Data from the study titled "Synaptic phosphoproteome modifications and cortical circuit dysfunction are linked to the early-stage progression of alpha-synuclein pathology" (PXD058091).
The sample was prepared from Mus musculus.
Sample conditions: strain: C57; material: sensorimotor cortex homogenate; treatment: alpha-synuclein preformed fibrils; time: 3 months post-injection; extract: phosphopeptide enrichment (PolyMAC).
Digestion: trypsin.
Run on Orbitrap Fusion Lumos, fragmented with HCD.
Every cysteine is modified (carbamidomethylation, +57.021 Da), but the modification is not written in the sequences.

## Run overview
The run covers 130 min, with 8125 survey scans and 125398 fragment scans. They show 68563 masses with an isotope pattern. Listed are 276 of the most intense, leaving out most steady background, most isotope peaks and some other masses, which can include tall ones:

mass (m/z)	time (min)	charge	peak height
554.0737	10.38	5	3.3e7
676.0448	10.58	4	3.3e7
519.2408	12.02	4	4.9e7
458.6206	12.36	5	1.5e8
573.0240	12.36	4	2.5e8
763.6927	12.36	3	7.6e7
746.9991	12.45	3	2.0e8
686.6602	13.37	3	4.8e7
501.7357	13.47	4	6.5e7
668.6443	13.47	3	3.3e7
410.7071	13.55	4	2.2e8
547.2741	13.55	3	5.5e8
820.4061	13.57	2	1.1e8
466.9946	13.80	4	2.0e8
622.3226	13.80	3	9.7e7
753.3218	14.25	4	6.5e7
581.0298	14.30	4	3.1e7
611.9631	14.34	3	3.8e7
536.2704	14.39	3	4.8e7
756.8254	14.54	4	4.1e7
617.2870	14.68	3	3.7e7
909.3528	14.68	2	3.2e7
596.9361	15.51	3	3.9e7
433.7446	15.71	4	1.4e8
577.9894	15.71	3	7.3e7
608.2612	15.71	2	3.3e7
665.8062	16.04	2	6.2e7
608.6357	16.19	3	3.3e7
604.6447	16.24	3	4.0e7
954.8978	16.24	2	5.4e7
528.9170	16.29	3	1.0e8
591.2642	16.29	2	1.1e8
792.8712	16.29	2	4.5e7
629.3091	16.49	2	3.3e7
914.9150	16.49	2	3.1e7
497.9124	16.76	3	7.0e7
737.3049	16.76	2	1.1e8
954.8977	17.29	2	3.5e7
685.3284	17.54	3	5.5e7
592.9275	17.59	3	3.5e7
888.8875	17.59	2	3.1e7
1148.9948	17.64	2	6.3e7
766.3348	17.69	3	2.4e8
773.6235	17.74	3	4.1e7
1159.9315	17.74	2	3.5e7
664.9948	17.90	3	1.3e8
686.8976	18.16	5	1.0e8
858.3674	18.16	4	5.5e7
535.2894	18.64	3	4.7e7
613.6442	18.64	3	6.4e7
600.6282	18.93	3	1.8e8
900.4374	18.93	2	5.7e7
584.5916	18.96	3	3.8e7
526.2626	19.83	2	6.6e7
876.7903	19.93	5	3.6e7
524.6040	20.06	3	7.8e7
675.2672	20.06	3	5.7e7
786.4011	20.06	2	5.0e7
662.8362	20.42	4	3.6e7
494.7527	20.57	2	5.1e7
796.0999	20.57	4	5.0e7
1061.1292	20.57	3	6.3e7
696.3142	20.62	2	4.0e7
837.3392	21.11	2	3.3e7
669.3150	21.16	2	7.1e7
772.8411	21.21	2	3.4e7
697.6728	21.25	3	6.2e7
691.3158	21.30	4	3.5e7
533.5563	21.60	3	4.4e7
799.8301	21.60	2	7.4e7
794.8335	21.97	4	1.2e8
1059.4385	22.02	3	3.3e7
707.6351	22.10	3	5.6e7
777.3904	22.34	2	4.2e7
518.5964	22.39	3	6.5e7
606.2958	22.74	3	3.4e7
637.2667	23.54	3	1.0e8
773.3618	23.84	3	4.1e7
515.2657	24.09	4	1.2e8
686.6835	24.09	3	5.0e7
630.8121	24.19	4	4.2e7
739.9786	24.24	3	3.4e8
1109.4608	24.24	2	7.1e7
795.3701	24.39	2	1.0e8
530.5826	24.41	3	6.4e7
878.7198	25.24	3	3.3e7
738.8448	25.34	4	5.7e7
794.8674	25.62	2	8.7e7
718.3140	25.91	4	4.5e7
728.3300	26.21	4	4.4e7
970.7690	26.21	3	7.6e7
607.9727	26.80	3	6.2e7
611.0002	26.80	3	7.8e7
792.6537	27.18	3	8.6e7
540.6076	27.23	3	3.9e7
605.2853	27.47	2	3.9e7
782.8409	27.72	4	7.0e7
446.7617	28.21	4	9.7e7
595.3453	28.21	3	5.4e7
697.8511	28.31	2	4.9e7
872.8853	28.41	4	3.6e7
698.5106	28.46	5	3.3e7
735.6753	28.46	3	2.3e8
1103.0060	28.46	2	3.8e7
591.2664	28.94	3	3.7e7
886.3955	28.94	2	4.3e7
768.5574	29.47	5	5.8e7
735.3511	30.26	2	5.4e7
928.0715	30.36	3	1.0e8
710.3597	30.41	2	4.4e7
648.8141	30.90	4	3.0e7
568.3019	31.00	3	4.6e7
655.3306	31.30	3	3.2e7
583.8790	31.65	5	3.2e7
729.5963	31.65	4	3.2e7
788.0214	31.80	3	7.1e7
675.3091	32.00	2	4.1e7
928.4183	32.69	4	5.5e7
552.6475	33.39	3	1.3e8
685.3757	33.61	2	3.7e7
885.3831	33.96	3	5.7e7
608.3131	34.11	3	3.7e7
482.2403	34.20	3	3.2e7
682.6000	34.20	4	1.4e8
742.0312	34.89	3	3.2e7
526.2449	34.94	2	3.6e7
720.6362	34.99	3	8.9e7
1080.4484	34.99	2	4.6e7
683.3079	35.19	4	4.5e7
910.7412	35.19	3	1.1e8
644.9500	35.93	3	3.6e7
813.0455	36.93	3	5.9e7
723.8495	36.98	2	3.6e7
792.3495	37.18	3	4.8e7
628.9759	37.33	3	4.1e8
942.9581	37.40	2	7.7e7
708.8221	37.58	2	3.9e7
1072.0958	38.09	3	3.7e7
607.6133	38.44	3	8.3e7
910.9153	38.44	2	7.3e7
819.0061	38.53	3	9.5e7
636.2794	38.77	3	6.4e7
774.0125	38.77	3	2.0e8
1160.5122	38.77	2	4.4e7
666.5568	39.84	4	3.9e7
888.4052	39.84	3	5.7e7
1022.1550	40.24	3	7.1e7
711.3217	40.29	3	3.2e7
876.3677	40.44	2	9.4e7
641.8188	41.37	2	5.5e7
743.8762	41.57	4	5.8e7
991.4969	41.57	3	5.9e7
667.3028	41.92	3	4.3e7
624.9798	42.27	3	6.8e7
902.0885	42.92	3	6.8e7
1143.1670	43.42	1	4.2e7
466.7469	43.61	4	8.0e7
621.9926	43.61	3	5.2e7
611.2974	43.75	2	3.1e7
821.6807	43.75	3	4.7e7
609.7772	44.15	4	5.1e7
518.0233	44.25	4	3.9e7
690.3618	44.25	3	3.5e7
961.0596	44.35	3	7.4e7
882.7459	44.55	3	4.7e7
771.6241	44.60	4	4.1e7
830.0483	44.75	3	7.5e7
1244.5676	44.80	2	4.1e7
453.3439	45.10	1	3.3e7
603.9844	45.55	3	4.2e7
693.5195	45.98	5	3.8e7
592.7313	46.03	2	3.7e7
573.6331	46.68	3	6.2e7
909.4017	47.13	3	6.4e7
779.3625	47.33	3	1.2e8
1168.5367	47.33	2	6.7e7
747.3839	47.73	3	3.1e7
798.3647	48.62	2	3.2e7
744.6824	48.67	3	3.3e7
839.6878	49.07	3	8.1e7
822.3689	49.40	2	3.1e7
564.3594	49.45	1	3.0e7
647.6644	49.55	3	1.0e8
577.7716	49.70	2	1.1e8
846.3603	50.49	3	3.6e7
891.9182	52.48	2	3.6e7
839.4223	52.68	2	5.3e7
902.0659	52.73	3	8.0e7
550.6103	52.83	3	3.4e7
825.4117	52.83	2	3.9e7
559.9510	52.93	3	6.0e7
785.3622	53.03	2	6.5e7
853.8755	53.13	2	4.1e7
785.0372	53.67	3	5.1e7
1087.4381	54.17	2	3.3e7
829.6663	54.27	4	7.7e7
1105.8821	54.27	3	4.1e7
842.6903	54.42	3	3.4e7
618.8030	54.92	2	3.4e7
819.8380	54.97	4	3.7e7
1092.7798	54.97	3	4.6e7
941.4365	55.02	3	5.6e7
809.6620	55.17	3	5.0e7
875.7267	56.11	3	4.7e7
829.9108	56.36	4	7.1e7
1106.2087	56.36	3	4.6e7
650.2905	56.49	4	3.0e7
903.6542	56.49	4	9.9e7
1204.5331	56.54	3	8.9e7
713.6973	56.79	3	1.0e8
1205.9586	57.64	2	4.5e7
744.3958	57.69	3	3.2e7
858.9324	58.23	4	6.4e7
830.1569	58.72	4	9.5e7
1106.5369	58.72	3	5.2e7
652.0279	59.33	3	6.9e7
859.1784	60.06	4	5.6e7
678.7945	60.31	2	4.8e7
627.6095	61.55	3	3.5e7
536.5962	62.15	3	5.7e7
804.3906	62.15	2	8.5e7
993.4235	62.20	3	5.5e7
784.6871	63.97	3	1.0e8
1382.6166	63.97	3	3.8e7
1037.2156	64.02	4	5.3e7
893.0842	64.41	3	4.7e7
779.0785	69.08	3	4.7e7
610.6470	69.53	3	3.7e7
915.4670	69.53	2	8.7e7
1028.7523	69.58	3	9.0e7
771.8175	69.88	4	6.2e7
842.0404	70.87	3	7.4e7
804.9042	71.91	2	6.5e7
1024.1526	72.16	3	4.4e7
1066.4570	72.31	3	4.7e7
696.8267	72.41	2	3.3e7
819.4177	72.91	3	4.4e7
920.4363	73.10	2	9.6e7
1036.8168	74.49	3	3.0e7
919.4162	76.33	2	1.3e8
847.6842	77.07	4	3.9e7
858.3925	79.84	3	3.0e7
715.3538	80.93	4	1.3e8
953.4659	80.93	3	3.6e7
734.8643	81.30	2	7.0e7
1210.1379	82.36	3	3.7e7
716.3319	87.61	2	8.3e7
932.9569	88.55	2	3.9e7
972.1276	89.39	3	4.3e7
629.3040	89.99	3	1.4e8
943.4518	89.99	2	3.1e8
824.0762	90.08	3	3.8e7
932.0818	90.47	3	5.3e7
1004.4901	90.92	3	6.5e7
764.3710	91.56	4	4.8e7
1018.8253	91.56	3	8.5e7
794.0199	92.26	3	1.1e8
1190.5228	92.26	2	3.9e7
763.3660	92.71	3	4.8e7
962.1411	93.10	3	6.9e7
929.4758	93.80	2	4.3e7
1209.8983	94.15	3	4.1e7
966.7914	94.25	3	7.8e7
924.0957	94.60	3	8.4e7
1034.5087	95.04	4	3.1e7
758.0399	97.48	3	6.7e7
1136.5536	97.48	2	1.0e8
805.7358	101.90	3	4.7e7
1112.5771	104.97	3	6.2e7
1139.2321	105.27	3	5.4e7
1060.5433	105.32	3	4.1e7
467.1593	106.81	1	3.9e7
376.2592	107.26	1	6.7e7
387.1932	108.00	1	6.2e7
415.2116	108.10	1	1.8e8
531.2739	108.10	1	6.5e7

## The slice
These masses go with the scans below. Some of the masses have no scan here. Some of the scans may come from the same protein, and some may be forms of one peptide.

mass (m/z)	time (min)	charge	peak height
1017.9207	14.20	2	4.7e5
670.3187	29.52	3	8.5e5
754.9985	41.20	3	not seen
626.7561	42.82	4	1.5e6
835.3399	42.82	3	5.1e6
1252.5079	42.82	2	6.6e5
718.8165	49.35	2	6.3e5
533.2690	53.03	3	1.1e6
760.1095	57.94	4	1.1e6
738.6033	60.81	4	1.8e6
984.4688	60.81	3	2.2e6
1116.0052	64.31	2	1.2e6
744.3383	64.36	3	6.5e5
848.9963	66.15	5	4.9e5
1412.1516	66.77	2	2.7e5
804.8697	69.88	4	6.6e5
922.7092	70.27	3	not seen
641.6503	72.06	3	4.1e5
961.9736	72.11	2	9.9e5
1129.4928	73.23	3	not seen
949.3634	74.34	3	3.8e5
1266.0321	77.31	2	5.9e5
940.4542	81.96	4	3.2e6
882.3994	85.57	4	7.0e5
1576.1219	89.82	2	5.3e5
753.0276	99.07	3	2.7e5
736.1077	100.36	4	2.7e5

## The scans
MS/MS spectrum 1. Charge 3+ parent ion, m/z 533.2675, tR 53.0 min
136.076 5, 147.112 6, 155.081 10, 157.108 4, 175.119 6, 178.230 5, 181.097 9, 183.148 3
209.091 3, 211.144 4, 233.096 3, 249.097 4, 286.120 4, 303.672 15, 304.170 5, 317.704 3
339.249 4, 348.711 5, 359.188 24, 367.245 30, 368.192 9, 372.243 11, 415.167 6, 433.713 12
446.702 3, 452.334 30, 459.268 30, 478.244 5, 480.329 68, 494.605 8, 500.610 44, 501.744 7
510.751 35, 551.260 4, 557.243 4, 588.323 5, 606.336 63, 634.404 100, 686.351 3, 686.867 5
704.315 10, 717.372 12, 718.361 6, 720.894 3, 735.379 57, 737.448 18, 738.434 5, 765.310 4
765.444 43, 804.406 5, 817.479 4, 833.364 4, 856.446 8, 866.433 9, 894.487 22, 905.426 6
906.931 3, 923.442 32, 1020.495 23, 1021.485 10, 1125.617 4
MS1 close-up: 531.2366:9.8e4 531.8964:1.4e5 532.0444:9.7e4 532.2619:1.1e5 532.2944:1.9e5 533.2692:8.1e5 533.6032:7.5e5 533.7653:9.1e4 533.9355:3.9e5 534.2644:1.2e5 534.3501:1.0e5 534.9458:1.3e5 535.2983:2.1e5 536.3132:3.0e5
Peak labels: 147.11 is y1 +K, 557.24 is y4 +SRS[+79.9663], 704.32 is y5 +F, 367.25 is b3 +RPI, 480.33 is b4 +I, 634.40 is b6 +PG, 317.70 is b6^2, 765.44 is b7 +M, 894.49 is b8 +E, 459.27 is y4-98, 606.34 is y5-98, 303.67 is y5-98^2, 735.38 is y6-98, 368.19 is y6-98^2, 433.71 is y7-98^2, 923.44 is y8-98, 1020.50 is y9-98, 510.75 is y9-98^2, 175.12 is b3-18^2, 339.25 is a3, 452.33 is a4, 737.45 is a7, 500.61 is precursor-98^3, 155.08 is int PG, 183.15 is int PI-28, 211.14 is int PI, 286.12 is int PGM, 415.17 is int PGME
Best match: RPIIPGMEFSRS[+79.9663]K
Certainty: strong, 85%
Runners-up: RPIIPGMEFS[+79.9663]RSK, very weak, 15%
These differ only in where the modification sits.
Protein: Sphingosine 1-phosphate receptor 1 (S1pr1, O08530)

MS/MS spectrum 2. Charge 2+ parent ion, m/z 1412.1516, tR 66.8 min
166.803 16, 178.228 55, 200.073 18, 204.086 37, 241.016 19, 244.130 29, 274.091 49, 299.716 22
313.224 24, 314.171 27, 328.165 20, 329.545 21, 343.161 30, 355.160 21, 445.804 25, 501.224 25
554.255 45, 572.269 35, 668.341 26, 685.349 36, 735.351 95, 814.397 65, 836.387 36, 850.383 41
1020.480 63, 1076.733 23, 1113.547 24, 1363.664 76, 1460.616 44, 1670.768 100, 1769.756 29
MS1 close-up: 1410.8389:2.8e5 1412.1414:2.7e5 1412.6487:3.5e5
Peak labels: 735.35 is y6, 850.38 is y7 +D, 1020.48 is y9 +GL, 501.22 is b5, 572.27 is b6 +A, 685.35 is b7 +L, 814.40 is b8 +E, 1670.77 is y15-98, 554.26 is b6-18, 244.13 is int DK, 314.17 is int ALE, 343.16 is int DGVA
Best match: TQDGVALEIQPLNS[+79.9663]QEGLDSEDKEK
Certainty: strong, 90%
Protein: Plasma membrane calcium-transporting ATPase 4 (Atp2b4, Q6Q477)

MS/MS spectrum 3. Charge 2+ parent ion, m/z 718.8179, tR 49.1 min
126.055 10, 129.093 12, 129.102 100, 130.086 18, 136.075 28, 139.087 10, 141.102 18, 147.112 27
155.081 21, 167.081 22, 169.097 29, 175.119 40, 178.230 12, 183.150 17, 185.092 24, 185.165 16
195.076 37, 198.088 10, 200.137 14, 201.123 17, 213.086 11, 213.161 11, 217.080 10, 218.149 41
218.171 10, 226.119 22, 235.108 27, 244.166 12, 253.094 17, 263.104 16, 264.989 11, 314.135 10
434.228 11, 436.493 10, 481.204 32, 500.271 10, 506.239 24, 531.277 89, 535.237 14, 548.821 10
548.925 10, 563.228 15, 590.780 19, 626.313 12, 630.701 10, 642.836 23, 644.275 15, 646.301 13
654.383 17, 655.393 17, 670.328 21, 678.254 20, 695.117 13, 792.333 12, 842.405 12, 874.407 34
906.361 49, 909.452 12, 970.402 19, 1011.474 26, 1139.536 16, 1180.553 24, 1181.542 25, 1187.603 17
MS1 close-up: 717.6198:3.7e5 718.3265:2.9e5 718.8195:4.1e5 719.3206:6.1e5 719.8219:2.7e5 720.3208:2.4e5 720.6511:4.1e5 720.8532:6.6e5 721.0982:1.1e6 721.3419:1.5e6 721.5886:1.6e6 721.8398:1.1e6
Peak labels: 147.11 is y1 +K, 218.15 is y2 +A, 434.23 is y4 +SE, 531.28 is y5 +P, 646.30 is y6 +D, 874.41 is y8 +DL, 1011.47 is y9 +H, 506.24 is y9^2, 263.10 is b2 +DF, 563.23 is b4 +YH, 678.25 is b5 +D, 906.36 is b7 +LD, 129.10 is y1-18, 130.09 is y1-17, 200.14 is y2-18, 201.12 is y2-17, 235.11 is a2, 314.14 is int PSE, 481.20 is int HDLD, 136.08 is imm. Y
Best match: DFYHDLDPSEAK
Certainty: very strong, 99%
Protein: Heat shock 70 kDa protein 12A (Hspa12a, Q8K0U4)

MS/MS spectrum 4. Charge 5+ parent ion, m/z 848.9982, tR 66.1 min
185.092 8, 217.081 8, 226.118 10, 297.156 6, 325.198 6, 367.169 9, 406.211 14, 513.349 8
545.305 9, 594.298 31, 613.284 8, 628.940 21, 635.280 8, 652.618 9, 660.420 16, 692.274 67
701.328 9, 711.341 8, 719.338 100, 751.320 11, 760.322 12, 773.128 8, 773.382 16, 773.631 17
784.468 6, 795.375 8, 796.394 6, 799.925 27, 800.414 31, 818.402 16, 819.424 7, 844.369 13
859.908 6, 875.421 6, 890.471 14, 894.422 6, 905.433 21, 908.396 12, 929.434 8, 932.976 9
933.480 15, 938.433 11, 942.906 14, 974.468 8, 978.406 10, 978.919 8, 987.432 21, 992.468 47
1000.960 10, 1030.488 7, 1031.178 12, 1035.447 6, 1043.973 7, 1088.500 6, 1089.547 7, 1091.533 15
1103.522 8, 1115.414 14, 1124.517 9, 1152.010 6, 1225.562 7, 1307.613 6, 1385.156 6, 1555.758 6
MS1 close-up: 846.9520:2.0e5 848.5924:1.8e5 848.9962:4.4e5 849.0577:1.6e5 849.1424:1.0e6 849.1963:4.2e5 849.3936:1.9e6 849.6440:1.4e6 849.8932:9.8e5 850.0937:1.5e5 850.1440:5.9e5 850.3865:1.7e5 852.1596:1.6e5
Peak labels: 513.35 is y4, 660.42 is y5 +F, 890.47 is y7 +DD, 545.31 is y9^2 +AK, 1555.76 is y13, 932.98 is y16^2 +PVL, 367.17 is b3 +TQH, 594.30 is y10-17^2, 933.48 is y16^2 iso1
Best match: TQHSSLDQSS[+79.9663]PPQSGVSASYNHPVLGMYDAKDDFPLRK selected as M+1
Certainty: very weak, 20%
Runners-up: TQHSSLDQSSPPQSGVSASY[+79.9663]NHPVLGMYDAKDDFPLRK selected as M+1, very weak, 10%; TQHS[+79.9663]SLDQSSPPQSGVSASYNHPVLGMYDAKDDFPLRK selected as M+1, very weak, 5%; TQHSSLDQS[+79.9663]SPPQSGVSASYNHPVLGMYDAKDDFPLRK selected as M+1, very weak, 5%; something unlisted, weak, 60%
These differ only in where the modification sits.
Protein: Histone deacetylase 4 (Hdac4, Q6NZM9), if the peptide is right

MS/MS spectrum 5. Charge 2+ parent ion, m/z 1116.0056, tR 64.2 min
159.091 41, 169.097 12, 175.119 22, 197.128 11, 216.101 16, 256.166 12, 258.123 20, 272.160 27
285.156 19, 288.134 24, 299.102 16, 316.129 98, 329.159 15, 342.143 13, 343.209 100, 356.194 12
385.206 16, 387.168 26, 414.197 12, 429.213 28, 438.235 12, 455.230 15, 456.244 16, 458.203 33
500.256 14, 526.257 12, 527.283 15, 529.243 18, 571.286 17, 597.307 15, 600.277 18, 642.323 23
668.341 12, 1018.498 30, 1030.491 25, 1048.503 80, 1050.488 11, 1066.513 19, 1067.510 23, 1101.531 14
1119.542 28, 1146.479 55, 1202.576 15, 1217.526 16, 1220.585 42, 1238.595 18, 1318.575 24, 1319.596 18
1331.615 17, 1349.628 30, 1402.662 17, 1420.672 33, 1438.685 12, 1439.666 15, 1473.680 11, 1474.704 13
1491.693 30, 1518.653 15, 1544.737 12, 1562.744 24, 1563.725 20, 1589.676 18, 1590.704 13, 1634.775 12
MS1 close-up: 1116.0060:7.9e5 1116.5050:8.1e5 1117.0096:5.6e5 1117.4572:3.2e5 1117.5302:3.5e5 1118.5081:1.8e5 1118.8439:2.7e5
Peak labels: 175.12 is y1 +R, 343.21 is y3 +PA, 1146.48 is y10, 1217.53 is y11 +A, 1318.58 is y12 +T, 1518.65 is y14 +AE, 1589.68 is y15 +A, 316.13 is b2 +WE, 429.21 is b3 +I, 500.26 is b4 +A, 571.29 is b5 +A, 642.32 is b6 +A, 1634.78 is b16, 1048.50 is y10-98, 1119.54 is y11-98, 1220.59 is y12-98, 1349.63 is y13-98, 1420.67 is y14-98, 1491.69 is y15-98, 1562.74 is y16-98, 1067.51 is b11-18, 288.13 is a2, 169.10 is int AP, 256.17 is int IAA, 285.16 is int AAAA, 385.21 is int EIAA, 159.09 is imm. W
Best match: WEIAAAAAETAPTSTYSS[+79.9663]PAR
Certainty: strong, 85%
Runners-up: WEIAAAAAETAPTSTYS[+79.9663]SPAR, very weak, 5%
These differ only in where the modification sits.
Protein: a variant or close relative of Heat shock 70 kDa protein 12A (Hspa12a, Q8K0U4)

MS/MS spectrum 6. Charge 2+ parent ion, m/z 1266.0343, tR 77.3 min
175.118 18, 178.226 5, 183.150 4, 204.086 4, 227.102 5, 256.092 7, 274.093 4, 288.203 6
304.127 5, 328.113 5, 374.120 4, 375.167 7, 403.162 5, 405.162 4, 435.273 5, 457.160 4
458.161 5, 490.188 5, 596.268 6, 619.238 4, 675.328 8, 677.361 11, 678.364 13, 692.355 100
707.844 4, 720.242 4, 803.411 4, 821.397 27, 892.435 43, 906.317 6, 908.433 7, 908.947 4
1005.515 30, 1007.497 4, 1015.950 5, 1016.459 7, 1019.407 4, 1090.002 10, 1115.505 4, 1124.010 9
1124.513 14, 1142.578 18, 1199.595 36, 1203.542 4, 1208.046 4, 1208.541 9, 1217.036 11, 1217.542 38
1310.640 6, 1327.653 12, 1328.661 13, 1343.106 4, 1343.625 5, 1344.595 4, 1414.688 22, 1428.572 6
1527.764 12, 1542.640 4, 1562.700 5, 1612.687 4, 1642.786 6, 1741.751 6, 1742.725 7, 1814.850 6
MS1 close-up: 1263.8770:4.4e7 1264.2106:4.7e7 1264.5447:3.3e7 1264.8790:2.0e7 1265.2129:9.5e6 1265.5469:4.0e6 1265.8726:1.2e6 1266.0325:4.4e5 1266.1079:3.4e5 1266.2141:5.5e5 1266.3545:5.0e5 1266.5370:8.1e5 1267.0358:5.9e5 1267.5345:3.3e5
Peak labels: 175.12 is y1 +R, 288.20 is y2 +L, 435.27 is y3 +F, 692.36 is y5 +PC, 821.40 is y6 +E, 892.44 is y7 +A, 1005.52 is y8 +L, 1142.58 is y9 +H, 1199.60 is y10 +G, 1327.65 is y11 +Q, 1414.69 is y12 +S, 707.84 is y12^2, 1527.76 is y13 +L, 1642.79 is y14 +D, 1814.85 is y16 +GD, 1015.95 is y18^2 +SE, 675.33 is y5-17, 1310.64 is y11-17, 1124.01 is y20-98^2, 256.09 is b3-98, 403.16 is b4-98, 490.19 is b5-98, 619.24 is b6-98, 906.32 is b9-98, 1019.41 is b10-98, 1428.57 is b14-98, 1612.69 is b16-98, 1741.75 is b17-98, 1217.04 is precursor-98^2, 227.10 is int EP, 1016.46 is y18^2 iso1, 1124.51 is y20-98^2 iso1, 1328.66 is y11 iso1
Best match: ADS[+79.9663]FSEGDDLSQGHLAEPCFLR
Certainty: moderate, 70%
Runners-up: ADSFS[+79.9663]EGDDLSQGHLAEPCFLR, very weak, 30%
These differ only in where the modification sits.
Protein: Brain-enriched guanylate kinase-associated protein (Begain, Q68EF6)

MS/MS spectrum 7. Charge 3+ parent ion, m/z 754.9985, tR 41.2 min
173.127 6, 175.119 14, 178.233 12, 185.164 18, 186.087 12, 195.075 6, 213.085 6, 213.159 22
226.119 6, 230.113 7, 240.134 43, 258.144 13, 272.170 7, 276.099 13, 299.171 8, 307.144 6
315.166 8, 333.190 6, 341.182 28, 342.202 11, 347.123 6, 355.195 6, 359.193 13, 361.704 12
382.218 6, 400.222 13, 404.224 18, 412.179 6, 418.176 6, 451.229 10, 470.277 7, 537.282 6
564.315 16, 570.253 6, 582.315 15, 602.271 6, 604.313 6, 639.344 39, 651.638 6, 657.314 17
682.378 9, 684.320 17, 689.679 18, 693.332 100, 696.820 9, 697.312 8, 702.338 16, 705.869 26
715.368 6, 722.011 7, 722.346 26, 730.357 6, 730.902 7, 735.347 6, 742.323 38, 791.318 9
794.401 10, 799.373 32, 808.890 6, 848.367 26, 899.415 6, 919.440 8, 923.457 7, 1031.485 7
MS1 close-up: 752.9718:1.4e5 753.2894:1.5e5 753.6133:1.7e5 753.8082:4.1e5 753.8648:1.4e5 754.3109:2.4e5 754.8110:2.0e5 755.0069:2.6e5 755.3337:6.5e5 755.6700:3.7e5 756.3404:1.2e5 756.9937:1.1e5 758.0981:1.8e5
Peak labels: 175.12 is y1 +R, 333.19 is y3 +SA, 404.22 is y4 +A, 213.16 is b2 +VL, 342.20 is b3 +E, 682.38 is b6 +KPD, 742.32 is y14-98^2, 848.37 is y16-98^2, 185.16 is a2, 230.11 is int ASA, 240.13 is int GSL-18, 258.14 is int GSL, 341.18 is int KPD, 355.20 is int EKP
Best match: VLEKPDPGSLSS[+79.9663]RMS[+79.9663]DASAR
Certainty: very weak, 15%
Runners-up: VLEKPDPGS[+79.9663]LSS[+79.9663]RMSDASAR, very weak, 15%; VLEKPDPGSLS[+79.9663]S[+79.9663]RMSDASAR, very weak, 15%; VLEKPDPGSLS[+79.9663]SRMS[+79.9663]DASAR, very weak, 15%; something unlisted, weak, 40%
These differ only in where the modification sits.
Protein: Brain-enriched guanylate kinase-associated protein (Begain, Q68EF6), if the peptide is right

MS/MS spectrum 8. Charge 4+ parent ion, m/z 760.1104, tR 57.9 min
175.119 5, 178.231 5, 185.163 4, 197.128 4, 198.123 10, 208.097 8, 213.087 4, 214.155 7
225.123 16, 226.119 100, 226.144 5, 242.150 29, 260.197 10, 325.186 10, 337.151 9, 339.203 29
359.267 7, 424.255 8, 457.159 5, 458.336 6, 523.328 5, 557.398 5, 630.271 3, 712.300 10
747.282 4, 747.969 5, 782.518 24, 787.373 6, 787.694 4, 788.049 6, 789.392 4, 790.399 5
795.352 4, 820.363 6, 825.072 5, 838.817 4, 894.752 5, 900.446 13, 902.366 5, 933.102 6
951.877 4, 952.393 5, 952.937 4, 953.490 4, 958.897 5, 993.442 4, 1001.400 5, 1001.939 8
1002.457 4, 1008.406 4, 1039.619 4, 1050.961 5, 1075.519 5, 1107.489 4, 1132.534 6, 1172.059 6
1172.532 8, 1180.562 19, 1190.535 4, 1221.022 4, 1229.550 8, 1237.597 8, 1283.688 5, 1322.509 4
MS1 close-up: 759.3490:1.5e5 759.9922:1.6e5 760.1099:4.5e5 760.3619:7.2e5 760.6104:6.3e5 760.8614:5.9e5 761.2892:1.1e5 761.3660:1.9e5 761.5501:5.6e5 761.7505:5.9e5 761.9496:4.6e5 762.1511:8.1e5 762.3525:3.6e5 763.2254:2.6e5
Peak labels: 260.20 is y2 +LK, 359.27 is y3 +V, 458.34 is y4 +V, 557.40 is y5 +V, 782.52 is y7 +PQ, 1039.62 is y9 +EQ, 1283.69 is y11 +ED, 787.69 is y20^3, 1229.55 is y21^2 +P, 242.15 is b2 +IQ, 339.20 is b3 +P, 1180.56 is y21-98^2, 1221.02 is y21-17^2, 225.12 is b2-17, 1075.52 is b10-18, 1190.54 is b11-17, 214.16 is a2, 325.19 is int PQV, 424.26 is int PQVV, 457.16 is int PDED, 523.33 is int PQVVV
Best match: IQPQLPDEDGNHS[+79.9663]DKEDEQPQVVVLK
Certainty: strong, 90%
Protein: Uncharacterized protein KIAA1143 homolog (Q8K039)

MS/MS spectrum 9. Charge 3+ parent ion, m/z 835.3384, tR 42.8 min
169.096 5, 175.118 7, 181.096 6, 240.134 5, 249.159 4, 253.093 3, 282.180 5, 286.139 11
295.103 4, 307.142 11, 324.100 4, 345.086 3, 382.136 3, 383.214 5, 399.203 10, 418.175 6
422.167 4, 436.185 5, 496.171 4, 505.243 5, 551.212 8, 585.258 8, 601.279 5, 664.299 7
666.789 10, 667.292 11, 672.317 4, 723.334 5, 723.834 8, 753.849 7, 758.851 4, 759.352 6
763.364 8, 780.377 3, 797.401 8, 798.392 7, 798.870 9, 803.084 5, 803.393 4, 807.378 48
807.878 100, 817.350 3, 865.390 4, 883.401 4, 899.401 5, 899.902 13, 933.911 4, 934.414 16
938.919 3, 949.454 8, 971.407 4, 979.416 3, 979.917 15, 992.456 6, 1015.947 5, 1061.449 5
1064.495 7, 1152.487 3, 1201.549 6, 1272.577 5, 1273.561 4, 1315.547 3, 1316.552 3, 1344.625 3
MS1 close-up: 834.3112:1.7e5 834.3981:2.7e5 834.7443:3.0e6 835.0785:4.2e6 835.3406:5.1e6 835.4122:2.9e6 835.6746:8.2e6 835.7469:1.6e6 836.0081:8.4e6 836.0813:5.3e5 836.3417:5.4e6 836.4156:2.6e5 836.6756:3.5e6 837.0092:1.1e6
Peak labels: 175.12 is y1 +R, 383.21 is y3 +HA, 797.40 is y6 +ERE, 399.20 is y6^2, 505.24 is y8^2 +PD, 585.26 is y9^2 +C, 666.79 is y10^2 +Y, 723.33 is y11^2 +L, 758.85 is y12^2 +A, 807.38 is y13^2 +P, 286.14 is b3 +GDI, 780.38 is y6-17, 992.46 is y8-17, 1152.49 is y9-17, 1315.55 is y10-17, 798.87 is y13-17^2, 899.40 is y15-98^2, 979.42 is y16-98^2, 282.18 is int PAL, 667.29 is y10^2 iso1, 723.83 is y11^2 iso1, 759.35 is y12^2 iso1, 1316.55 is y10-17 iso1
Best match: GDIYCS[+79.9663]DPALYCPDEREHAR
Certainty: very strong, 98%
Protein: Brain-enriched guanylate kinase-associated protein (Begain, Q68EF6)

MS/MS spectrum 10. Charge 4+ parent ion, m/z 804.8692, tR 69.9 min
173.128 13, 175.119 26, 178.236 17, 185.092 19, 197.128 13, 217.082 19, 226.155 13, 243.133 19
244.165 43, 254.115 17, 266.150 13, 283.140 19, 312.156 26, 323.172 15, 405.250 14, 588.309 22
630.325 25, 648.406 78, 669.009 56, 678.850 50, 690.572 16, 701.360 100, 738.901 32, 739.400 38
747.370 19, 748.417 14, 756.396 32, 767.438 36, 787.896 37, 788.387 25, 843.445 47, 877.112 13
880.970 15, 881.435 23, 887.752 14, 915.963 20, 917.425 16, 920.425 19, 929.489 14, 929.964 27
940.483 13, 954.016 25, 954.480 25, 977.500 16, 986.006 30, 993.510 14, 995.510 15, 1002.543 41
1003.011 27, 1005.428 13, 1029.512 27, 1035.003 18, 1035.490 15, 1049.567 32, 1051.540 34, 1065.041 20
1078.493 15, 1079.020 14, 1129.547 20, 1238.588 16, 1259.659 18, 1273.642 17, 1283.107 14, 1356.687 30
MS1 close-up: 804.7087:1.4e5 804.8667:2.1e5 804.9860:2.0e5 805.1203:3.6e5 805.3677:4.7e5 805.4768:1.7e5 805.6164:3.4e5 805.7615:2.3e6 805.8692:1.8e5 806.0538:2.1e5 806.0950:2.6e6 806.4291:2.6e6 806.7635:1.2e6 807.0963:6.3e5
Peak labels: 175.12 is y1 +R, 843.45 is y7, 787.90 is y13^2, 217.08 is b2 +ES, 738.90 is y13-98^2, 986.01 is y17-98^2, 1029.51 is y18-98^2, 1065.04 is y19-98^2, 1129.55 is y20-98^2, 1238.59 is y22-98^2, 312.16 is b3-18, 739.40 is y13-98^2 iso1
Best match: ESLEPSSMEASPEMHPPTRLS[+79.9663]PQQAFPR
Certainty: moderate, 80%
Runners-up: ESLEPSSMEASPEMHPPT[+79.9663]RLSPQQAFPR, very weak, 10%
These differ only in where the modification sits.
Protein: Brain-enriched guanylate kinase-associated protein (Begain, Q68EF6)

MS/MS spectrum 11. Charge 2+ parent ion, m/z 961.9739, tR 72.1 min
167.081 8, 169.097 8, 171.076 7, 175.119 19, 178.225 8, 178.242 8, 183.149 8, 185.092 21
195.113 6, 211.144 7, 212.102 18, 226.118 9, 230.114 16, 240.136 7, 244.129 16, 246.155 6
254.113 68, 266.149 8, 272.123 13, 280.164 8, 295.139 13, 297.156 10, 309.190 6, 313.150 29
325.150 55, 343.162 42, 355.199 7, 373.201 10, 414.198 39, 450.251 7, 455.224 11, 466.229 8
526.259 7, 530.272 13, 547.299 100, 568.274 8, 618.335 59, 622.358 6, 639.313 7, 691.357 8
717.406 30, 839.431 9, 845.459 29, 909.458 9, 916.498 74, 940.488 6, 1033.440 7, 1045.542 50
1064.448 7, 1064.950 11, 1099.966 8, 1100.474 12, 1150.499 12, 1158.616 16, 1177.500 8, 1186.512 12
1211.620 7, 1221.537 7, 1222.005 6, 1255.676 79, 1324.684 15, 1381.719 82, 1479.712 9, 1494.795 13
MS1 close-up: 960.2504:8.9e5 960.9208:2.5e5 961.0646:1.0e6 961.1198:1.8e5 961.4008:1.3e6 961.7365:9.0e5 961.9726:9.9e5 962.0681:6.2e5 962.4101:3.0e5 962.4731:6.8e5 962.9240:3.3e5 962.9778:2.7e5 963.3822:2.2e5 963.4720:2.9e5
Peak labels: 175.12 is y1 +R, 246.16 is y2 +A, 547.30 is y5 +PGF, 618.34 is y6 +A, 717.41 is y7 +V, 845.46 is y8 +Q, 916.50 is y9 +A, 1045.54 is y10 +E, 1158.62 is y11 +L, 1255.68 is y12 +P, 1479.71 is y14 +GS[+79.9663], 230.11 is b3 +AAS, 530.27 is y5-17, 1381.72 is y14-98, 691.36 is y14-98^2, 1494.80 is y15-98, 212.10 is b3-18, 313.15 is b4-18, 909.46 is b10-98, 169.10 is int AP, 183.15 is int PL-28, 211.14 is int PL, 226.12 is int APG
Best match: AASTLGS[+79.9663]PLEAQVAPGFAR
Certainty: very strong, 99%
Protein: Brain-enriched guanylate kinase-associated protein (Begain, Q68EF6)

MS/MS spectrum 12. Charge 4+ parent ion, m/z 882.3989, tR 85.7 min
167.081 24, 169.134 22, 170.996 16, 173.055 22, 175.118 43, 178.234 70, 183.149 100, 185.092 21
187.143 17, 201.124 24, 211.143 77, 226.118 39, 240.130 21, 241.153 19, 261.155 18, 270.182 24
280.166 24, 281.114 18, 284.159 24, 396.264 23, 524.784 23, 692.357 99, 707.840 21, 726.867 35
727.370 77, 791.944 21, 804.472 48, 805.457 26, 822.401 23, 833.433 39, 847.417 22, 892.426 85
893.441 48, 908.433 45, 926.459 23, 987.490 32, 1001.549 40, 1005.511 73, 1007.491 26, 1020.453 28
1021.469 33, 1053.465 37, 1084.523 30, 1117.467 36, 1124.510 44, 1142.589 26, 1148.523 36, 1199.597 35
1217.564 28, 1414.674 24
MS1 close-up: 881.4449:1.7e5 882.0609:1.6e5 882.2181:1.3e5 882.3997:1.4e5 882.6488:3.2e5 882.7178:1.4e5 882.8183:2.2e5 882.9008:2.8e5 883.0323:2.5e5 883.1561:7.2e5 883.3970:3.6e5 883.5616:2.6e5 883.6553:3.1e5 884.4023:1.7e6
Peak labels: 175.12 is y1 +R, 692.36 is y5, 892.43 is y7 +AE, 1005.51 is y8 +L, 1142.59 is y9 +H, 1199.60 is y10 +G, 1414.67 is y12 +SQ, 707.84 is y12^2, 987.49 is y8-18, 1124.51 is y20-17^2, 524.78 is b10-98^2
Best match: AS[+79.9663]PLYATYKADSFSEGDDLSQGHLAEPCFLR selected as M+1
Certainty: weak, 45%
Runners-up: ASPLYATY[+79.9663]KADSFSEGDDLSQGHLAEPCFLR selected as M+1, very weak, 10%; ASPLYATYKADSFS[+79.9663]EGDDLSQGHLAEPCFLR selected as M+1, very weak, 10%; ASPLY[+79.9663]ATYKADSFSEGDDLSQGHLAEPCFLR selected as M+1, very weak, 10%; something unlisted, very weak, 25%
These differ only in where the modification sits.
Protein: Brain-enriched guanylate kinase-associated protein (Begain, Q68EF6), if the peptide is right

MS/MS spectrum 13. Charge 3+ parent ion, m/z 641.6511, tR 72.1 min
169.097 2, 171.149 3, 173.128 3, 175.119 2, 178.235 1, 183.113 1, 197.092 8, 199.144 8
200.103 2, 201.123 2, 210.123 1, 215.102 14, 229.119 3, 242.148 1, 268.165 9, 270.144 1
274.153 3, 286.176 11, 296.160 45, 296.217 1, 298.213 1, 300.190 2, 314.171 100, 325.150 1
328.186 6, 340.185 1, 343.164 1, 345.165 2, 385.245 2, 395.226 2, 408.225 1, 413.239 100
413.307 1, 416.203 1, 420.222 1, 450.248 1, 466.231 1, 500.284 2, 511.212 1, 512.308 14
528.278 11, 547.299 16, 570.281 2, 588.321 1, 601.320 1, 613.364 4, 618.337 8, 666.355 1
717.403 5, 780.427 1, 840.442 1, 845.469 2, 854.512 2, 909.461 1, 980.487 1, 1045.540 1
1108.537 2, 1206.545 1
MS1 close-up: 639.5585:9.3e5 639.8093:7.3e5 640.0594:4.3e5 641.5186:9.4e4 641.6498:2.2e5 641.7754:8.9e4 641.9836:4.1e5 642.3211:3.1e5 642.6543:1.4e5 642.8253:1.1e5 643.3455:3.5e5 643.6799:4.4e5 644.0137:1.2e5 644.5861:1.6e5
Same neutral mass as scan 11, in a different charge state and at about the same time. The peaks in common include that scan's y1, y5, y6, y7, y8 and y10.
Peak labels: 175.12 is y1 +R, 450.25 is y4 +GFA, 547.30 is y5 +P, 274.15 is y5^2, 618.34 is y6 +A, 717.40 is y7 +V, 845.47 is y8 +Q, 1045.54 is y10 +EA, 1206.55 is b12, 570.28 is b7-98, 780.43 is b9-98, 909.46 is b10-98
Best match: AASTLGS[+79.9663]PLEAQVAPGFAR
Certainty: moderate, 70%
Runners-up: AAS[+79.9663]TLGSPLEAQVAPGFAR, very weak, 10%; AAST[+79.9663]LGSPLEAQVAPGFAR, very weak, 10%
These differ only in where the modification sits.
Protein: Brain-enriched guanylate kinase-associated protein (Begain, Q68EF6)

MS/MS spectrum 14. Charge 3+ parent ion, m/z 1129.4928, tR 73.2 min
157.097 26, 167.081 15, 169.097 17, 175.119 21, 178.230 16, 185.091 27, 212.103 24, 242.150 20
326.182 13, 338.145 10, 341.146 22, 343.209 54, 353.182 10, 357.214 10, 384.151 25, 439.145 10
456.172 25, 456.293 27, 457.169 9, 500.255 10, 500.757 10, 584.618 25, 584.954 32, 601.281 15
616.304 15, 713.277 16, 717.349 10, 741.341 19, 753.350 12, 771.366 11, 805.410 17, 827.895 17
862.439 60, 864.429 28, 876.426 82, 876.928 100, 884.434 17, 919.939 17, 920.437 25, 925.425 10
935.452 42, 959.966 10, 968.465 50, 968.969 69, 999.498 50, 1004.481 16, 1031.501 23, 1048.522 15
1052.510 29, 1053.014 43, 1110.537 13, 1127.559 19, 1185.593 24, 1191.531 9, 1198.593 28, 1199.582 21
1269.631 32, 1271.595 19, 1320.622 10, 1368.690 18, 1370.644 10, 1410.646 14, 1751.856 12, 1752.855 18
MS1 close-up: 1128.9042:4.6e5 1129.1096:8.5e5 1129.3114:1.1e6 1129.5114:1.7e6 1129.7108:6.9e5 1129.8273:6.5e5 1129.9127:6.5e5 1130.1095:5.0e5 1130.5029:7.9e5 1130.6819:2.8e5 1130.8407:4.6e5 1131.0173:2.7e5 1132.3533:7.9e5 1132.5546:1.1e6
Peak labels: 175.12 is y1 +R, 616.30 is y5, 717.35 is y6 +T, 864.43 is y7 +F, 935.45 is y8 +A, 1048.52 is y9 +I, 1185.59 is y10 +H, 242.15 is b2 +IQ, 1031.50 is y9-17, 1271.60 is y22-98^2, 353.18 is b3-17, 500.26 is b4-17
Best match: IQQFDDGGS[+79.9663]DEEDIWEEKHIAFTPESQR
Certainty: strong, 90%
Protein: Serine/threonine-protein phosphatase 6 regulatory subunit 3 (Ppp6r3, Q922D4)

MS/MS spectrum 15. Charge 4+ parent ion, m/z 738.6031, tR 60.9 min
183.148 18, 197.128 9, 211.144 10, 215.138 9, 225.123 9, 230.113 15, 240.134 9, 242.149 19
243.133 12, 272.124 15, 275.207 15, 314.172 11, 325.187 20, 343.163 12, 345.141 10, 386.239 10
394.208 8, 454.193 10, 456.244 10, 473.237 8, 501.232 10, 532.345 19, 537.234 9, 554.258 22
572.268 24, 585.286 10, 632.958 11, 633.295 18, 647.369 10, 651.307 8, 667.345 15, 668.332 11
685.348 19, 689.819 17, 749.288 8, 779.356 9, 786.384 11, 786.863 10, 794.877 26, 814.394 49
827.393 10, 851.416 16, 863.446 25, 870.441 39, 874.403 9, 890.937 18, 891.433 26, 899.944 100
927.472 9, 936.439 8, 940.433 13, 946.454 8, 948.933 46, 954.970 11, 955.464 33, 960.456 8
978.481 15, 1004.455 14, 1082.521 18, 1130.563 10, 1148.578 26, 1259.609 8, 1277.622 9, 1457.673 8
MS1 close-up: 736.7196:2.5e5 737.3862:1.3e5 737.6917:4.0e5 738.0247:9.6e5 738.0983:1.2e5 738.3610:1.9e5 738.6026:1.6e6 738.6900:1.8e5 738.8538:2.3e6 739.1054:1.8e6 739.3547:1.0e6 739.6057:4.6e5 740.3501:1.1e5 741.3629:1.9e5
Compared with scan 2, this peptide measures about 128.09 Da heavier. Recurring here: scan 2's b5, b6, b7 and b8. Shifted by that mass: that scan's y6 to 863.45 (y7 here), y7 to 978.48 (y8 here), y9 to 1148.58 (y10 here).
Peak labels: 275.21 is y2 +KK, 532.35 is y4 +KE, 647.37 is y5 +D, 863.45 is y7 +SE, 978.48 is y8 +D, 1148.58 is y10 +GL, 1277.62 is y11 +E, 948.93 is y16^2, 632.96 is y16^3, 230.11 is b2 +TQ, 345.14 is b3 +D, 501.23 is b5 +GV, 572.27 is b6 +A, 685.35 is b7 +L, 814.39 is b8 +E, 927.47 is b9 +I, 386.24 is y3-18, 960.46 is y8-18, 1130.56 is y10-18, 1259.61 is y11-18, 794.88 is y14-98^2, 851.42 is y15-98^2, 899.94 is y16-98^2, 1004.46 is y17-17^2, 554.26 is b6-18, 667.35 is b7-18, 473.24 is a5, 183.15 is int PL-28, 211.14 is int PL, 215.14 is int LE-28, 225.12 is int LE-18, 242.15 is int IQ, 243.13 is int LE, 272.12 is int DGV, 314.17 is int ALE, 325.19 is int PLN, 343.16 is int DGVA, 749.29 is int PLNS[+79.9663]QE, 633.30 is y16^3 iso1
Best match: TQDGVALEIQPLNS[+79.9663]QEGLDSEDKEKK
Certainty: very strong, 99%
Protein: Plasma membrane calcium-transporting ATPase 4 (Atp2b4, Q6Q477)

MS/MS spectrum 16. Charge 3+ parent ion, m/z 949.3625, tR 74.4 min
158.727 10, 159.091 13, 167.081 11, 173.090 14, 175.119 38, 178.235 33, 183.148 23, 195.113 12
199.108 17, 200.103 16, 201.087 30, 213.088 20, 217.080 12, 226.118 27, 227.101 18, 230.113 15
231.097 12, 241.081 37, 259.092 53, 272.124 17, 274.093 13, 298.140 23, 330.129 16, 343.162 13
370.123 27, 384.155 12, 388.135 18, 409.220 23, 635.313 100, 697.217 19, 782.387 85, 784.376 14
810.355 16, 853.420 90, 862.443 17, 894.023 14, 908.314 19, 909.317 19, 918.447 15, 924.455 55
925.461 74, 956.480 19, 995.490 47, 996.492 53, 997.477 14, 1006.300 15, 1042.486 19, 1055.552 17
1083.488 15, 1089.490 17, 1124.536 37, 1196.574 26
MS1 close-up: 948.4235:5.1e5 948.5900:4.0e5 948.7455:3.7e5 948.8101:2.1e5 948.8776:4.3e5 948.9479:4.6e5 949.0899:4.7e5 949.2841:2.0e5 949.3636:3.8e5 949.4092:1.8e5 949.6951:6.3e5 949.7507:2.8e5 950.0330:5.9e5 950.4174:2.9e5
Peak labels: 175.12 is y1 +R, 409.22 is y3 +AY, 635.31 is y5 +PE, 782.39 is y6 +F, 853.42 is y7 +A, 924.46 is y8 +A, 995.49 is y9 +A, 1124.54 is y10 +E, 200.10 is b2 +AQ, 697.22 is b6, 1006.30 is b9 +S[+79.9663]AA, 908.31 is b9-98, 272.12 is int AAE, 298.14 is int PEA, 330.13 is int AEE, 343.16 is int AEAA, 370.12 is int EEE-18, 388.14 is int EEE, 909.32 is b9-98 iso1, 996.49 is y9 iso1
Best match: AQNS[+79.9663]TDS[+79.9663]AAEEEEEAEAAAFPEAYR
Certainty: weak, 45%
Runners-up: AQNST[+79.9663]DS[+79.9663]AAEEEEEAEAAAFPEAYR, very weak, 25%; AQNS[+79.9663]T[+79.9663]DSAAEEEEEAEAAAFPEAYR, very weak, 15%
These differ only in where the modification sits.
Protein: Brain-enriched guanylate kinase-associated protein (Begain, Q68EF6)

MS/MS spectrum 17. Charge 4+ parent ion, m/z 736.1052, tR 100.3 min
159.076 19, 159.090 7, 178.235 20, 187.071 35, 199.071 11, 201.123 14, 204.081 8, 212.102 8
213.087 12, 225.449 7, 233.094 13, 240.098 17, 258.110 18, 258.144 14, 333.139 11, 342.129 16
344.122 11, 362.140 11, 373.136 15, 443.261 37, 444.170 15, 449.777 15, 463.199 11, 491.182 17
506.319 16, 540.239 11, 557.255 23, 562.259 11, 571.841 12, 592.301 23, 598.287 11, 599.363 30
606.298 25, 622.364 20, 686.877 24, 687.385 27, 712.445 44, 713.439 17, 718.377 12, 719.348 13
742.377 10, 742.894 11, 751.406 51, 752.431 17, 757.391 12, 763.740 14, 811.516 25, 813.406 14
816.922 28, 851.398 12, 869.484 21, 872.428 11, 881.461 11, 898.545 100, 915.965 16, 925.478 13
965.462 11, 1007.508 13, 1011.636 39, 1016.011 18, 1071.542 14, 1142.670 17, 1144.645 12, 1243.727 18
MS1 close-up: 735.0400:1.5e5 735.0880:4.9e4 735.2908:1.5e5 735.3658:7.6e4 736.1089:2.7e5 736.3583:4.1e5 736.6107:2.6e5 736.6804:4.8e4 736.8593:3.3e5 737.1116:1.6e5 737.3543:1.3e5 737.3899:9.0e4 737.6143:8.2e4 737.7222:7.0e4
Peak labels: 443.26 is y4, 599.36 is y5 +R, 712.45 is y6 +L, 811.52 is y7 +V, 898.55 is y8 +S, 449.78 is y8^2, 1011.64 is y9 +L, 506.32 is y9^2, 1142.67 is y10 +M, 571.84 is y10^2, 1243.73 is y11 +T, 622.36 is y11^2, 686.88 is y12^2 +E, 751.41 is y13^2 +E, 816.92 is y14^2 +M, 187.07 is b2 +AD, 444.17 is b4 +EQ, 557.26 is b5 +L, 813.41 is b7 +KQ, 258.14 is y2-17, 742.89 is y13-17^2, 915.97 is y16-98^2, 1016.01 is y18-98^2, 606.30 is b11-98^2, 159.08 is a2, 201.12 is int SL, 233.09 is int TM, 240.10 is int EQ-18, 258.11 is int EQ, 362.14 is int ETM, 373.14 is int DEQ, 491.18 is int MEET
Best match: ADEQLKQSLS[+79.9663]EMEETMLSVLRPAQK
Certainty: moderate, 75%
Runners-up: ADEQLKQS[+79.9663]LSEMEETMLSVLRPAQK, very weak, 25%
These differ only in where the modification sits.
Protein: Bridge-like lipid transfer protein family member 1 (Bltp1, A2AAE1)

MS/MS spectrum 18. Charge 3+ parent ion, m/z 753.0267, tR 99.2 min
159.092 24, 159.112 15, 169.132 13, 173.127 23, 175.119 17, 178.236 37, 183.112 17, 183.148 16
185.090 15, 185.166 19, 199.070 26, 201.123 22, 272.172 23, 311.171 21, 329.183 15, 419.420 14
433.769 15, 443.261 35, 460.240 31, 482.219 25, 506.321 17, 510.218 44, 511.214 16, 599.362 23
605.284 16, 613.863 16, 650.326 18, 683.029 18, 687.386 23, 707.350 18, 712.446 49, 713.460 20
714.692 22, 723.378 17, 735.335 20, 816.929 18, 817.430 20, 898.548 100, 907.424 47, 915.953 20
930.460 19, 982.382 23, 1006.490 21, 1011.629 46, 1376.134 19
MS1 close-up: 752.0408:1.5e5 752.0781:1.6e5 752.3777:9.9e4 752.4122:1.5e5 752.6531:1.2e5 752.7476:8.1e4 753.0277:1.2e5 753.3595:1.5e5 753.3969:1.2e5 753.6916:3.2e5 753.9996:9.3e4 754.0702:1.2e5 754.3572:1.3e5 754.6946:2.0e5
Peak labels: 443.26 is y4, 599.36 is y5 +R, 712.45 is y6 +L, 898.55 is y8 +SV, 1011.63 is y9 +L, 506.32 is y9^2, 816.93 is y14^2, 329.18 is b3 +QSL, 915.95 is y16-98^2, 199.07 is b2-17, 311.17 is b3-18, 817.43 is y14^2 iso1
Best match: QSLS[+79.9663]EMEETMLSVLRPAQK
Certainty: moderate, 80%
Runners-up: something unlisted, very weak, 20%
Protein: Bridge-like lipid transfer protein family member 1 (Bltp1, A2AAE1), if the peptide is right

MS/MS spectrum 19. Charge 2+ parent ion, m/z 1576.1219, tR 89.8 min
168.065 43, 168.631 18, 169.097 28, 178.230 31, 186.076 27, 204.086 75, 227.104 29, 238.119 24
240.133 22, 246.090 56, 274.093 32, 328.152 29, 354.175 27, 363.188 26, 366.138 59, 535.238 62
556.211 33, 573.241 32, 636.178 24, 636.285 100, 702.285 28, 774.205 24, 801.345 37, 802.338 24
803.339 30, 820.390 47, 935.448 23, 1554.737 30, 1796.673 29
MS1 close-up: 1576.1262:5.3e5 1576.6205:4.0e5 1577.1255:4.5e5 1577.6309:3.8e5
Peak labels: 363.19 is y3 +TDK, 535.24 is y5 +GD, 636.29 is y6 +T, 820.39 is y8 +AI, 935.45 is y9 +D, 246.09 is b2 +MN, 803.34 is b7, 328.15 is int PET
Best match: MNVPETMNEVLDMS[+79.9663]DDEGEDAITGDTDK
Certainty: moderate, 80%
Runners-up: MNVPET[+79.9663]MNEVLDMSDDEGEDAITGDTDK, very weak, 5%
These differ only in where the modification sits.
Protein: Ankyrin 3, epithelial (Ank3, S4R1S2)

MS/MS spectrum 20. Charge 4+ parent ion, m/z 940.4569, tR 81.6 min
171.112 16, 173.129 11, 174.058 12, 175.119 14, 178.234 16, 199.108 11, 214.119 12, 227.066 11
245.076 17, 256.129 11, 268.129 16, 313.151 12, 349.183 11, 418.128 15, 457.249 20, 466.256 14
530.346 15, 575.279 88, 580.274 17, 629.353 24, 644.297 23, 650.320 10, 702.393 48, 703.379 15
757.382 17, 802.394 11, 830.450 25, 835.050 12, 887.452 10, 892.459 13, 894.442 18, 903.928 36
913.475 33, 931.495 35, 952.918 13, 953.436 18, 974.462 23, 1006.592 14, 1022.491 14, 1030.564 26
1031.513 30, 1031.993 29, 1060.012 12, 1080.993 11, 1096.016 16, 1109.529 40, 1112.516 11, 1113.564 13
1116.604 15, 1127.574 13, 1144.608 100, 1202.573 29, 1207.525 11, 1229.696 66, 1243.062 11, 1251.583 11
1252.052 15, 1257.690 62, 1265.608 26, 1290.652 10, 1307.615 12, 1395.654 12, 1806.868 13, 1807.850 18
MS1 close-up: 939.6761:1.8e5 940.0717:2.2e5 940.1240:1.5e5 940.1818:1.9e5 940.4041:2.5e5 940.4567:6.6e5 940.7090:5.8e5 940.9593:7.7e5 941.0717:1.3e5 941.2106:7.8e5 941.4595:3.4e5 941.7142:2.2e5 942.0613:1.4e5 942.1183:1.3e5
Peak labels: 175.12 is y1 +R, 349.18 is y3 +SS, 575.28 is y5 +PE, 1207.53 is y10, 952.92 is y17^2, 1251.58 is y24^2, 530.35 is b4, 702.39 is b6 +GD, 830.45 is b7 +Q, 931.50 is b8 +T, 466.26 is b8^2, 1030.56 is b9 +V, 1144.61 is b10 +N, 1257.69 is b11 +L, 629.35 is b11^2, 644.30 is y6-98, 757.38 is y7-98, 894.44 is y8-98, 1022.49 is y9-98, 1109.53 is y10-98, 1265.61 is y12-98, 1806.87 is y17-98, 903.93 is y17-98^2, 1031.51 is y20-98^2, 1060.01 is y21-98^2, 1202.57 is y24-98^2, 1243.06 is y24-17^2, 913.48 is b8-18, 457.25 is b8-18^2, 1127.57 is b10-17, 1229.70 is a11, 171.11 is int LG, 199.11 is int PT, 214.12 is int VN, 256.13 is int PGT, 313.15 is int GPGT
Best match: RLFLGDQTVNLPTSGPGTPDSIEGVSQHLS[+79.9663]PESSR
Certainty: very strong, 99%
Protein: Bridge-like lipid transfer protein family member 1 (Bltp1, A2AAE1)

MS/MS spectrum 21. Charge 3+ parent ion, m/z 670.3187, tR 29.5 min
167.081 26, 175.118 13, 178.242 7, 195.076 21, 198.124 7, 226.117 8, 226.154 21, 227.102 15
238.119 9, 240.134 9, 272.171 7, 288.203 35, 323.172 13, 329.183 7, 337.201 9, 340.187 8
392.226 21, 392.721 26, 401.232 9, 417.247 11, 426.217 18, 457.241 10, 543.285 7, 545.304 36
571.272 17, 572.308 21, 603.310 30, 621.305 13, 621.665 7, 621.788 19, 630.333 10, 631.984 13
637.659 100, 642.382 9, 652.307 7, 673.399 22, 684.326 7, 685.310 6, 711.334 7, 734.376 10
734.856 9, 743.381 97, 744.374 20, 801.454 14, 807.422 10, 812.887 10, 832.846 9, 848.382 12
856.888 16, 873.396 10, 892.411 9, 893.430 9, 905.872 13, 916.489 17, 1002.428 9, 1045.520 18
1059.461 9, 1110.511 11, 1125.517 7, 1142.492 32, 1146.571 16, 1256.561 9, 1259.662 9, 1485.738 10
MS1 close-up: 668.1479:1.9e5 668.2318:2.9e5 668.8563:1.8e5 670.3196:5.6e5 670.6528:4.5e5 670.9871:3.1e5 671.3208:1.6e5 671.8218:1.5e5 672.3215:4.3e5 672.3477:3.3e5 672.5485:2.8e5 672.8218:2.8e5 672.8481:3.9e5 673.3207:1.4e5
Peak labels: 175.12 is y1 +R, 288.20 is y2 +I, 417.25 is y3 +E, 545.30 is y4 +Q, 673.40 is y5 +K, 337.20 is y5^2, 801.45 is y6 +Q, 401.23 is y6^2, 916.49 is y7 +D, 1045.52 is y8 +E, 1146.57 is y9 +T, 1259.66 is y10 +L, 630.33 is y10^2, 1485.74 is y12 +PE, 743.38 is y12^2, 807.42 is y13^2 +K, 392.23 is y6-18^2, 392.72 is y6-17^2, 734.38 is y12-18^2, 734.86 is y12-17^2, 426.22 is b4-98, 652.31 is b6-98, 1110.51 is b10-98, 637.66 is precursor-98^3, 226.15 is int PK, 227.10 is int PE, 340.19 is int PEL
Best match: MS[+79.9663]PKPELTEDQKQEIR
Certainty: very strong, 99%
Protein: Centrin-2 (Cetn2, Q9R1K9)

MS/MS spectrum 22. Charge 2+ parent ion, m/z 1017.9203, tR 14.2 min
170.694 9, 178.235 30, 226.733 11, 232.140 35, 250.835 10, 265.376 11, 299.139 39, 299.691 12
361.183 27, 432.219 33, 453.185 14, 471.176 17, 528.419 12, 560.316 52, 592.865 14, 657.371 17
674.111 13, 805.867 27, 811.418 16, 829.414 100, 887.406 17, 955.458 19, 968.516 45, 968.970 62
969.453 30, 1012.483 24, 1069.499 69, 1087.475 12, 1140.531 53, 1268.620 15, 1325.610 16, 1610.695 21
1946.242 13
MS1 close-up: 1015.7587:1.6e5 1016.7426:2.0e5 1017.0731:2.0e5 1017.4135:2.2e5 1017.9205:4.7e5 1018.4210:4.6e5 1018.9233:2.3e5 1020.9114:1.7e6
Peak labels: 232.14 is y2 +GR, 361.18 is y3 +E, 432.22 is y4 +A, 560.32 is y5 +K, 829.41 is y8 +PGD, 955.46 is y10-98, 1012.48 is y11-98, 1069.50 is y12-98, 1140.53 is y13-98, 1325.61 is y16-98, 805.87 is y21-98^2, 887.41 is y22-98^2, 299.14 is a2
Best match: YYGGGGGGGAAGGGS[+79.9663]PGDKAEGR
Certainty: very strong, 99%
Protein: Brain-enriched guanylate kinase-associated protein (Begain, Q68EF6)

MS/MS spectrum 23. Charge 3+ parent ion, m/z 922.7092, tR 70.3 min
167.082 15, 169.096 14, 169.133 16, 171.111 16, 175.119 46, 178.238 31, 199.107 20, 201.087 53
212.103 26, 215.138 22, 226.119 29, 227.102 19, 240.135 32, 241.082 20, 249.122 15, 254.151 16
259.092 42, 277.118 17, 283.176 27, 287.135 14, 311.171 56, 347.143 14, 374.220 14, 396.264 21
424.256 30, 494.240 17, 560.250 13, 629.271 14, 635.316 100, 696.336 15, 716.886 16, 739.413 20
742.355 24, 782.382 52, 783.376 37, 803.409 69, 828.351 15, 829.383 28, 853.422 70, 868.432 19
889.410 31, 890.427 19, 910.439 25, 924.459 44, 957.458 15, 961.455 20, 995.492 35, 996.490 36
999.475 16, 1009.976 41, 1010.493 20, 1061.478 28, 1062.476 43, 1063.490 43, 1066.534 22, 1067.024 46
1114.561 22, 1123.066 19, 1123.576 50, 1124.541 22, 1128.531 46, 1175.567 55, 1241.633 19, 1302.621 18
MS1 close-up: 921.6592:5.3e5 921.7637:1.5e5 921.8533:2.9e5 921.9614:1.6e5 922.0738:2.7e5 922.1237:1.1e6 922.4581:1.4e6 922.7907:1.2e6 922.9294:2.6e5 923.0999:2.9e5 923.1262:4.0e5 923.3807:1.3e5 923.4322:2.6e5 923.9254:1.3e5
Peak labels: 175.12 is y1 +R, 635.32 is y5, 782.38 is y6 +F, 853.42 is y7 +A, 924.46 is y8 +A, 995.49 is y9 +A, 1124.54 is y10 +E, 828.35 is b9-98, 996.49 is y9 iso1
Best match: AQNS[+79.9663]TDSAAEEEEEAEAAAFPEAYR
Certainty: weak, 45%
Runners-up: AQNSTDS[+79.9663]AAEEEEEAEAAAFPEAYR, very weak, 25%; AQNST[+79.9663]DSAAEEEEEAEAAAFPEAYR, very weak, 20%
These differ only in where the modification sits.
Protein: Brain-enriched guanylate kinase-associated protein (Begain, Q68EF6)

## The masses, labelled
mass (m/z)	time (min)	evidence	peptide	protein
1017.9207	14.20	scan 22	YYGGGGGGGAAGGGS[+79.9663]PGDKAEGR	Begain
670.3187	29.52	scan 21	MS[+79.9663]PKPELTEDQKQEIR	Cetn2
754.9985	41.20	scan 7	VLEKPDPGSLSS[+79.9663]RMS[+79.9663]DASAR (only a guess)	Begain, if the peptide is right
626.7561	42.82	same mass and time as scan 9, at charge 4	GDIYCS[+79.9663]DPALYCPDEREHAR	Begain
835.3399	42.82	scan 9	GDIYCS[+79.9663]DPALYCPDEREHAR	Begain
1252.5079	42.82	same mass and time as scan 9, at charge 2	GDIYCS[+79.9663]DPALYCPDEREHAR	Begain
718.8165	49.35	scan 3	DFYHDLDPSEAK	Hspa12a
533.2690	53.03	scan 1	RPIIPGMEFSRS[+79.9663]K (site uncertain)	S1pr1
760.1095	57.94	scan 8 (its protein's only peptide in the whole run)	IQPQLPDEDGNHS[+79.9663]DKEDEQPQVVVLK	Uncharacterized protein KIAA1143 homolog (Q8K039) (rests on one peptide)
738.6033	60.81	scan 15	TQDGVALEIQPLNS[+79.9663]QEGLDSEDKEKK	Atp2b4
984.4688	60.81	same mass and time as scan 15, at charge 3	TQDGVALEIQPLNS[+79.9663]QEGLDSEDKEKK	Atp2b4
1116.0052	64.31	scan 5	WEIAAAAAETAPTSTYSS[+79.9663]PAR (site uncertain)	a variant or close relative of Hspa12a
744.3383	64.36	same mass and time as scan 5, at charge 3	WEIAAAAAETAPTSTYSS[+79.9663]PAR (site uncertain)	a variant or close relative of Hspa12a
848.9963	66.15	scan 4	TQHSSLDQSS[+79.9663]PPQSGVSASYNHPVLGMYDAKDDFPLRK selected as M+1 (only a guess)	Hdac4, if the peptide is right
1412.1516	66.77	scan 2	TQDGVALEIQPLNS[+79.9663]QEGLDSEDKEK	Atp2b4
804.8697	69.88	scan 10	ESLEPSSMEASPEMHPPTRLS[+79.9663]PQQAFPR (site uncertain)	Begain
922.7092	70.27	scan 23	AQNS[+79.9663]TDSAAEEEEEAEAAAFPEAYR (site uncertain)	Begain
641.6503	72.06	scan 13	AASTLGS[+79.9663]PLEAQVAPGFAR (site uncertain)	Begain
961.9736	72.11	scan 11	AASTLGS[+79.9663]PLEAQVAPGFAR	Begain
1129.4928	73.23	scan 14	IQQFDDGGS[+79.9663]DEEDIWEEKHIAFTPESQR	Ppp6r3
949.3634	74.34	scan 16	AQNS[+79.9663]TDS[+79.9663]AAEEEEEAEAAAFPEAYR (site uncertain)	Begain
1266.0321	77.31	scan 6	ADS[+79.9663]FSEGDDLSQGHLAEPCFLR (site uncertain)	Begain
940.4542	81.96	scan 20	RLFLGDQTVNLPTSGPGTPDSIEGVSQHLS[+79.9663]PESSR	Bltp1
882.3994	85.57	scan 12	AS[+79.9663]PLYATYKADSFSEGDDLSQGHLAEPCFLR selected as M+1 (only a guess)	Begain, if the peptide is right
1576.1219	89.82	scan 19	MNVPETMNEVLDMS[+79.9663]DDEGEDAITGDTDK (site uncertain)	Ank3
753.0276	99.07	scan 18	QSLS[+79.9663]EMEETMLSVLRPAQK (uncertain)	Bltp1, if the peptide is right
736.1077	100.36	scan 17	ADEQLKQSLS[+79.9663]EMEETMLSVLRPAQK (site uncertain)	Bltp1

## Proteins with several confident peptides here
- Scans 2 and 15: 2 peptides of Plasma membrane calcium-transporting ATPase 4 (Atp2b4, Q6Q477). These scans cover residues 316-341 of its 1205 residues.
- Scans 3 and 5: 2 peptides of Heat shock 70 kDa protein 12A (Hspa12a, Q8K0U4) or of its close relatives.
- Scans 6, 9, 10, 11, 13, 16, 22 and 23: 6 peptides of Brain-enriched guanylate kinase-associated protein (Begain, Q68EF6). These scans cover residues 224-243, 259-283, 351-369, 449-471, 481-502 and 550-577 of its 600 residues. Scans 7 and 12 may belong here too.
- Scans 17 and 20: 2 peptides of Bridge-like lipid transfer protein family member 1 (Bltp1, A2AAE1). These scans cover residues 672-696 and 4279-4313 of its 5005 residues. Scan 18 may belong here too.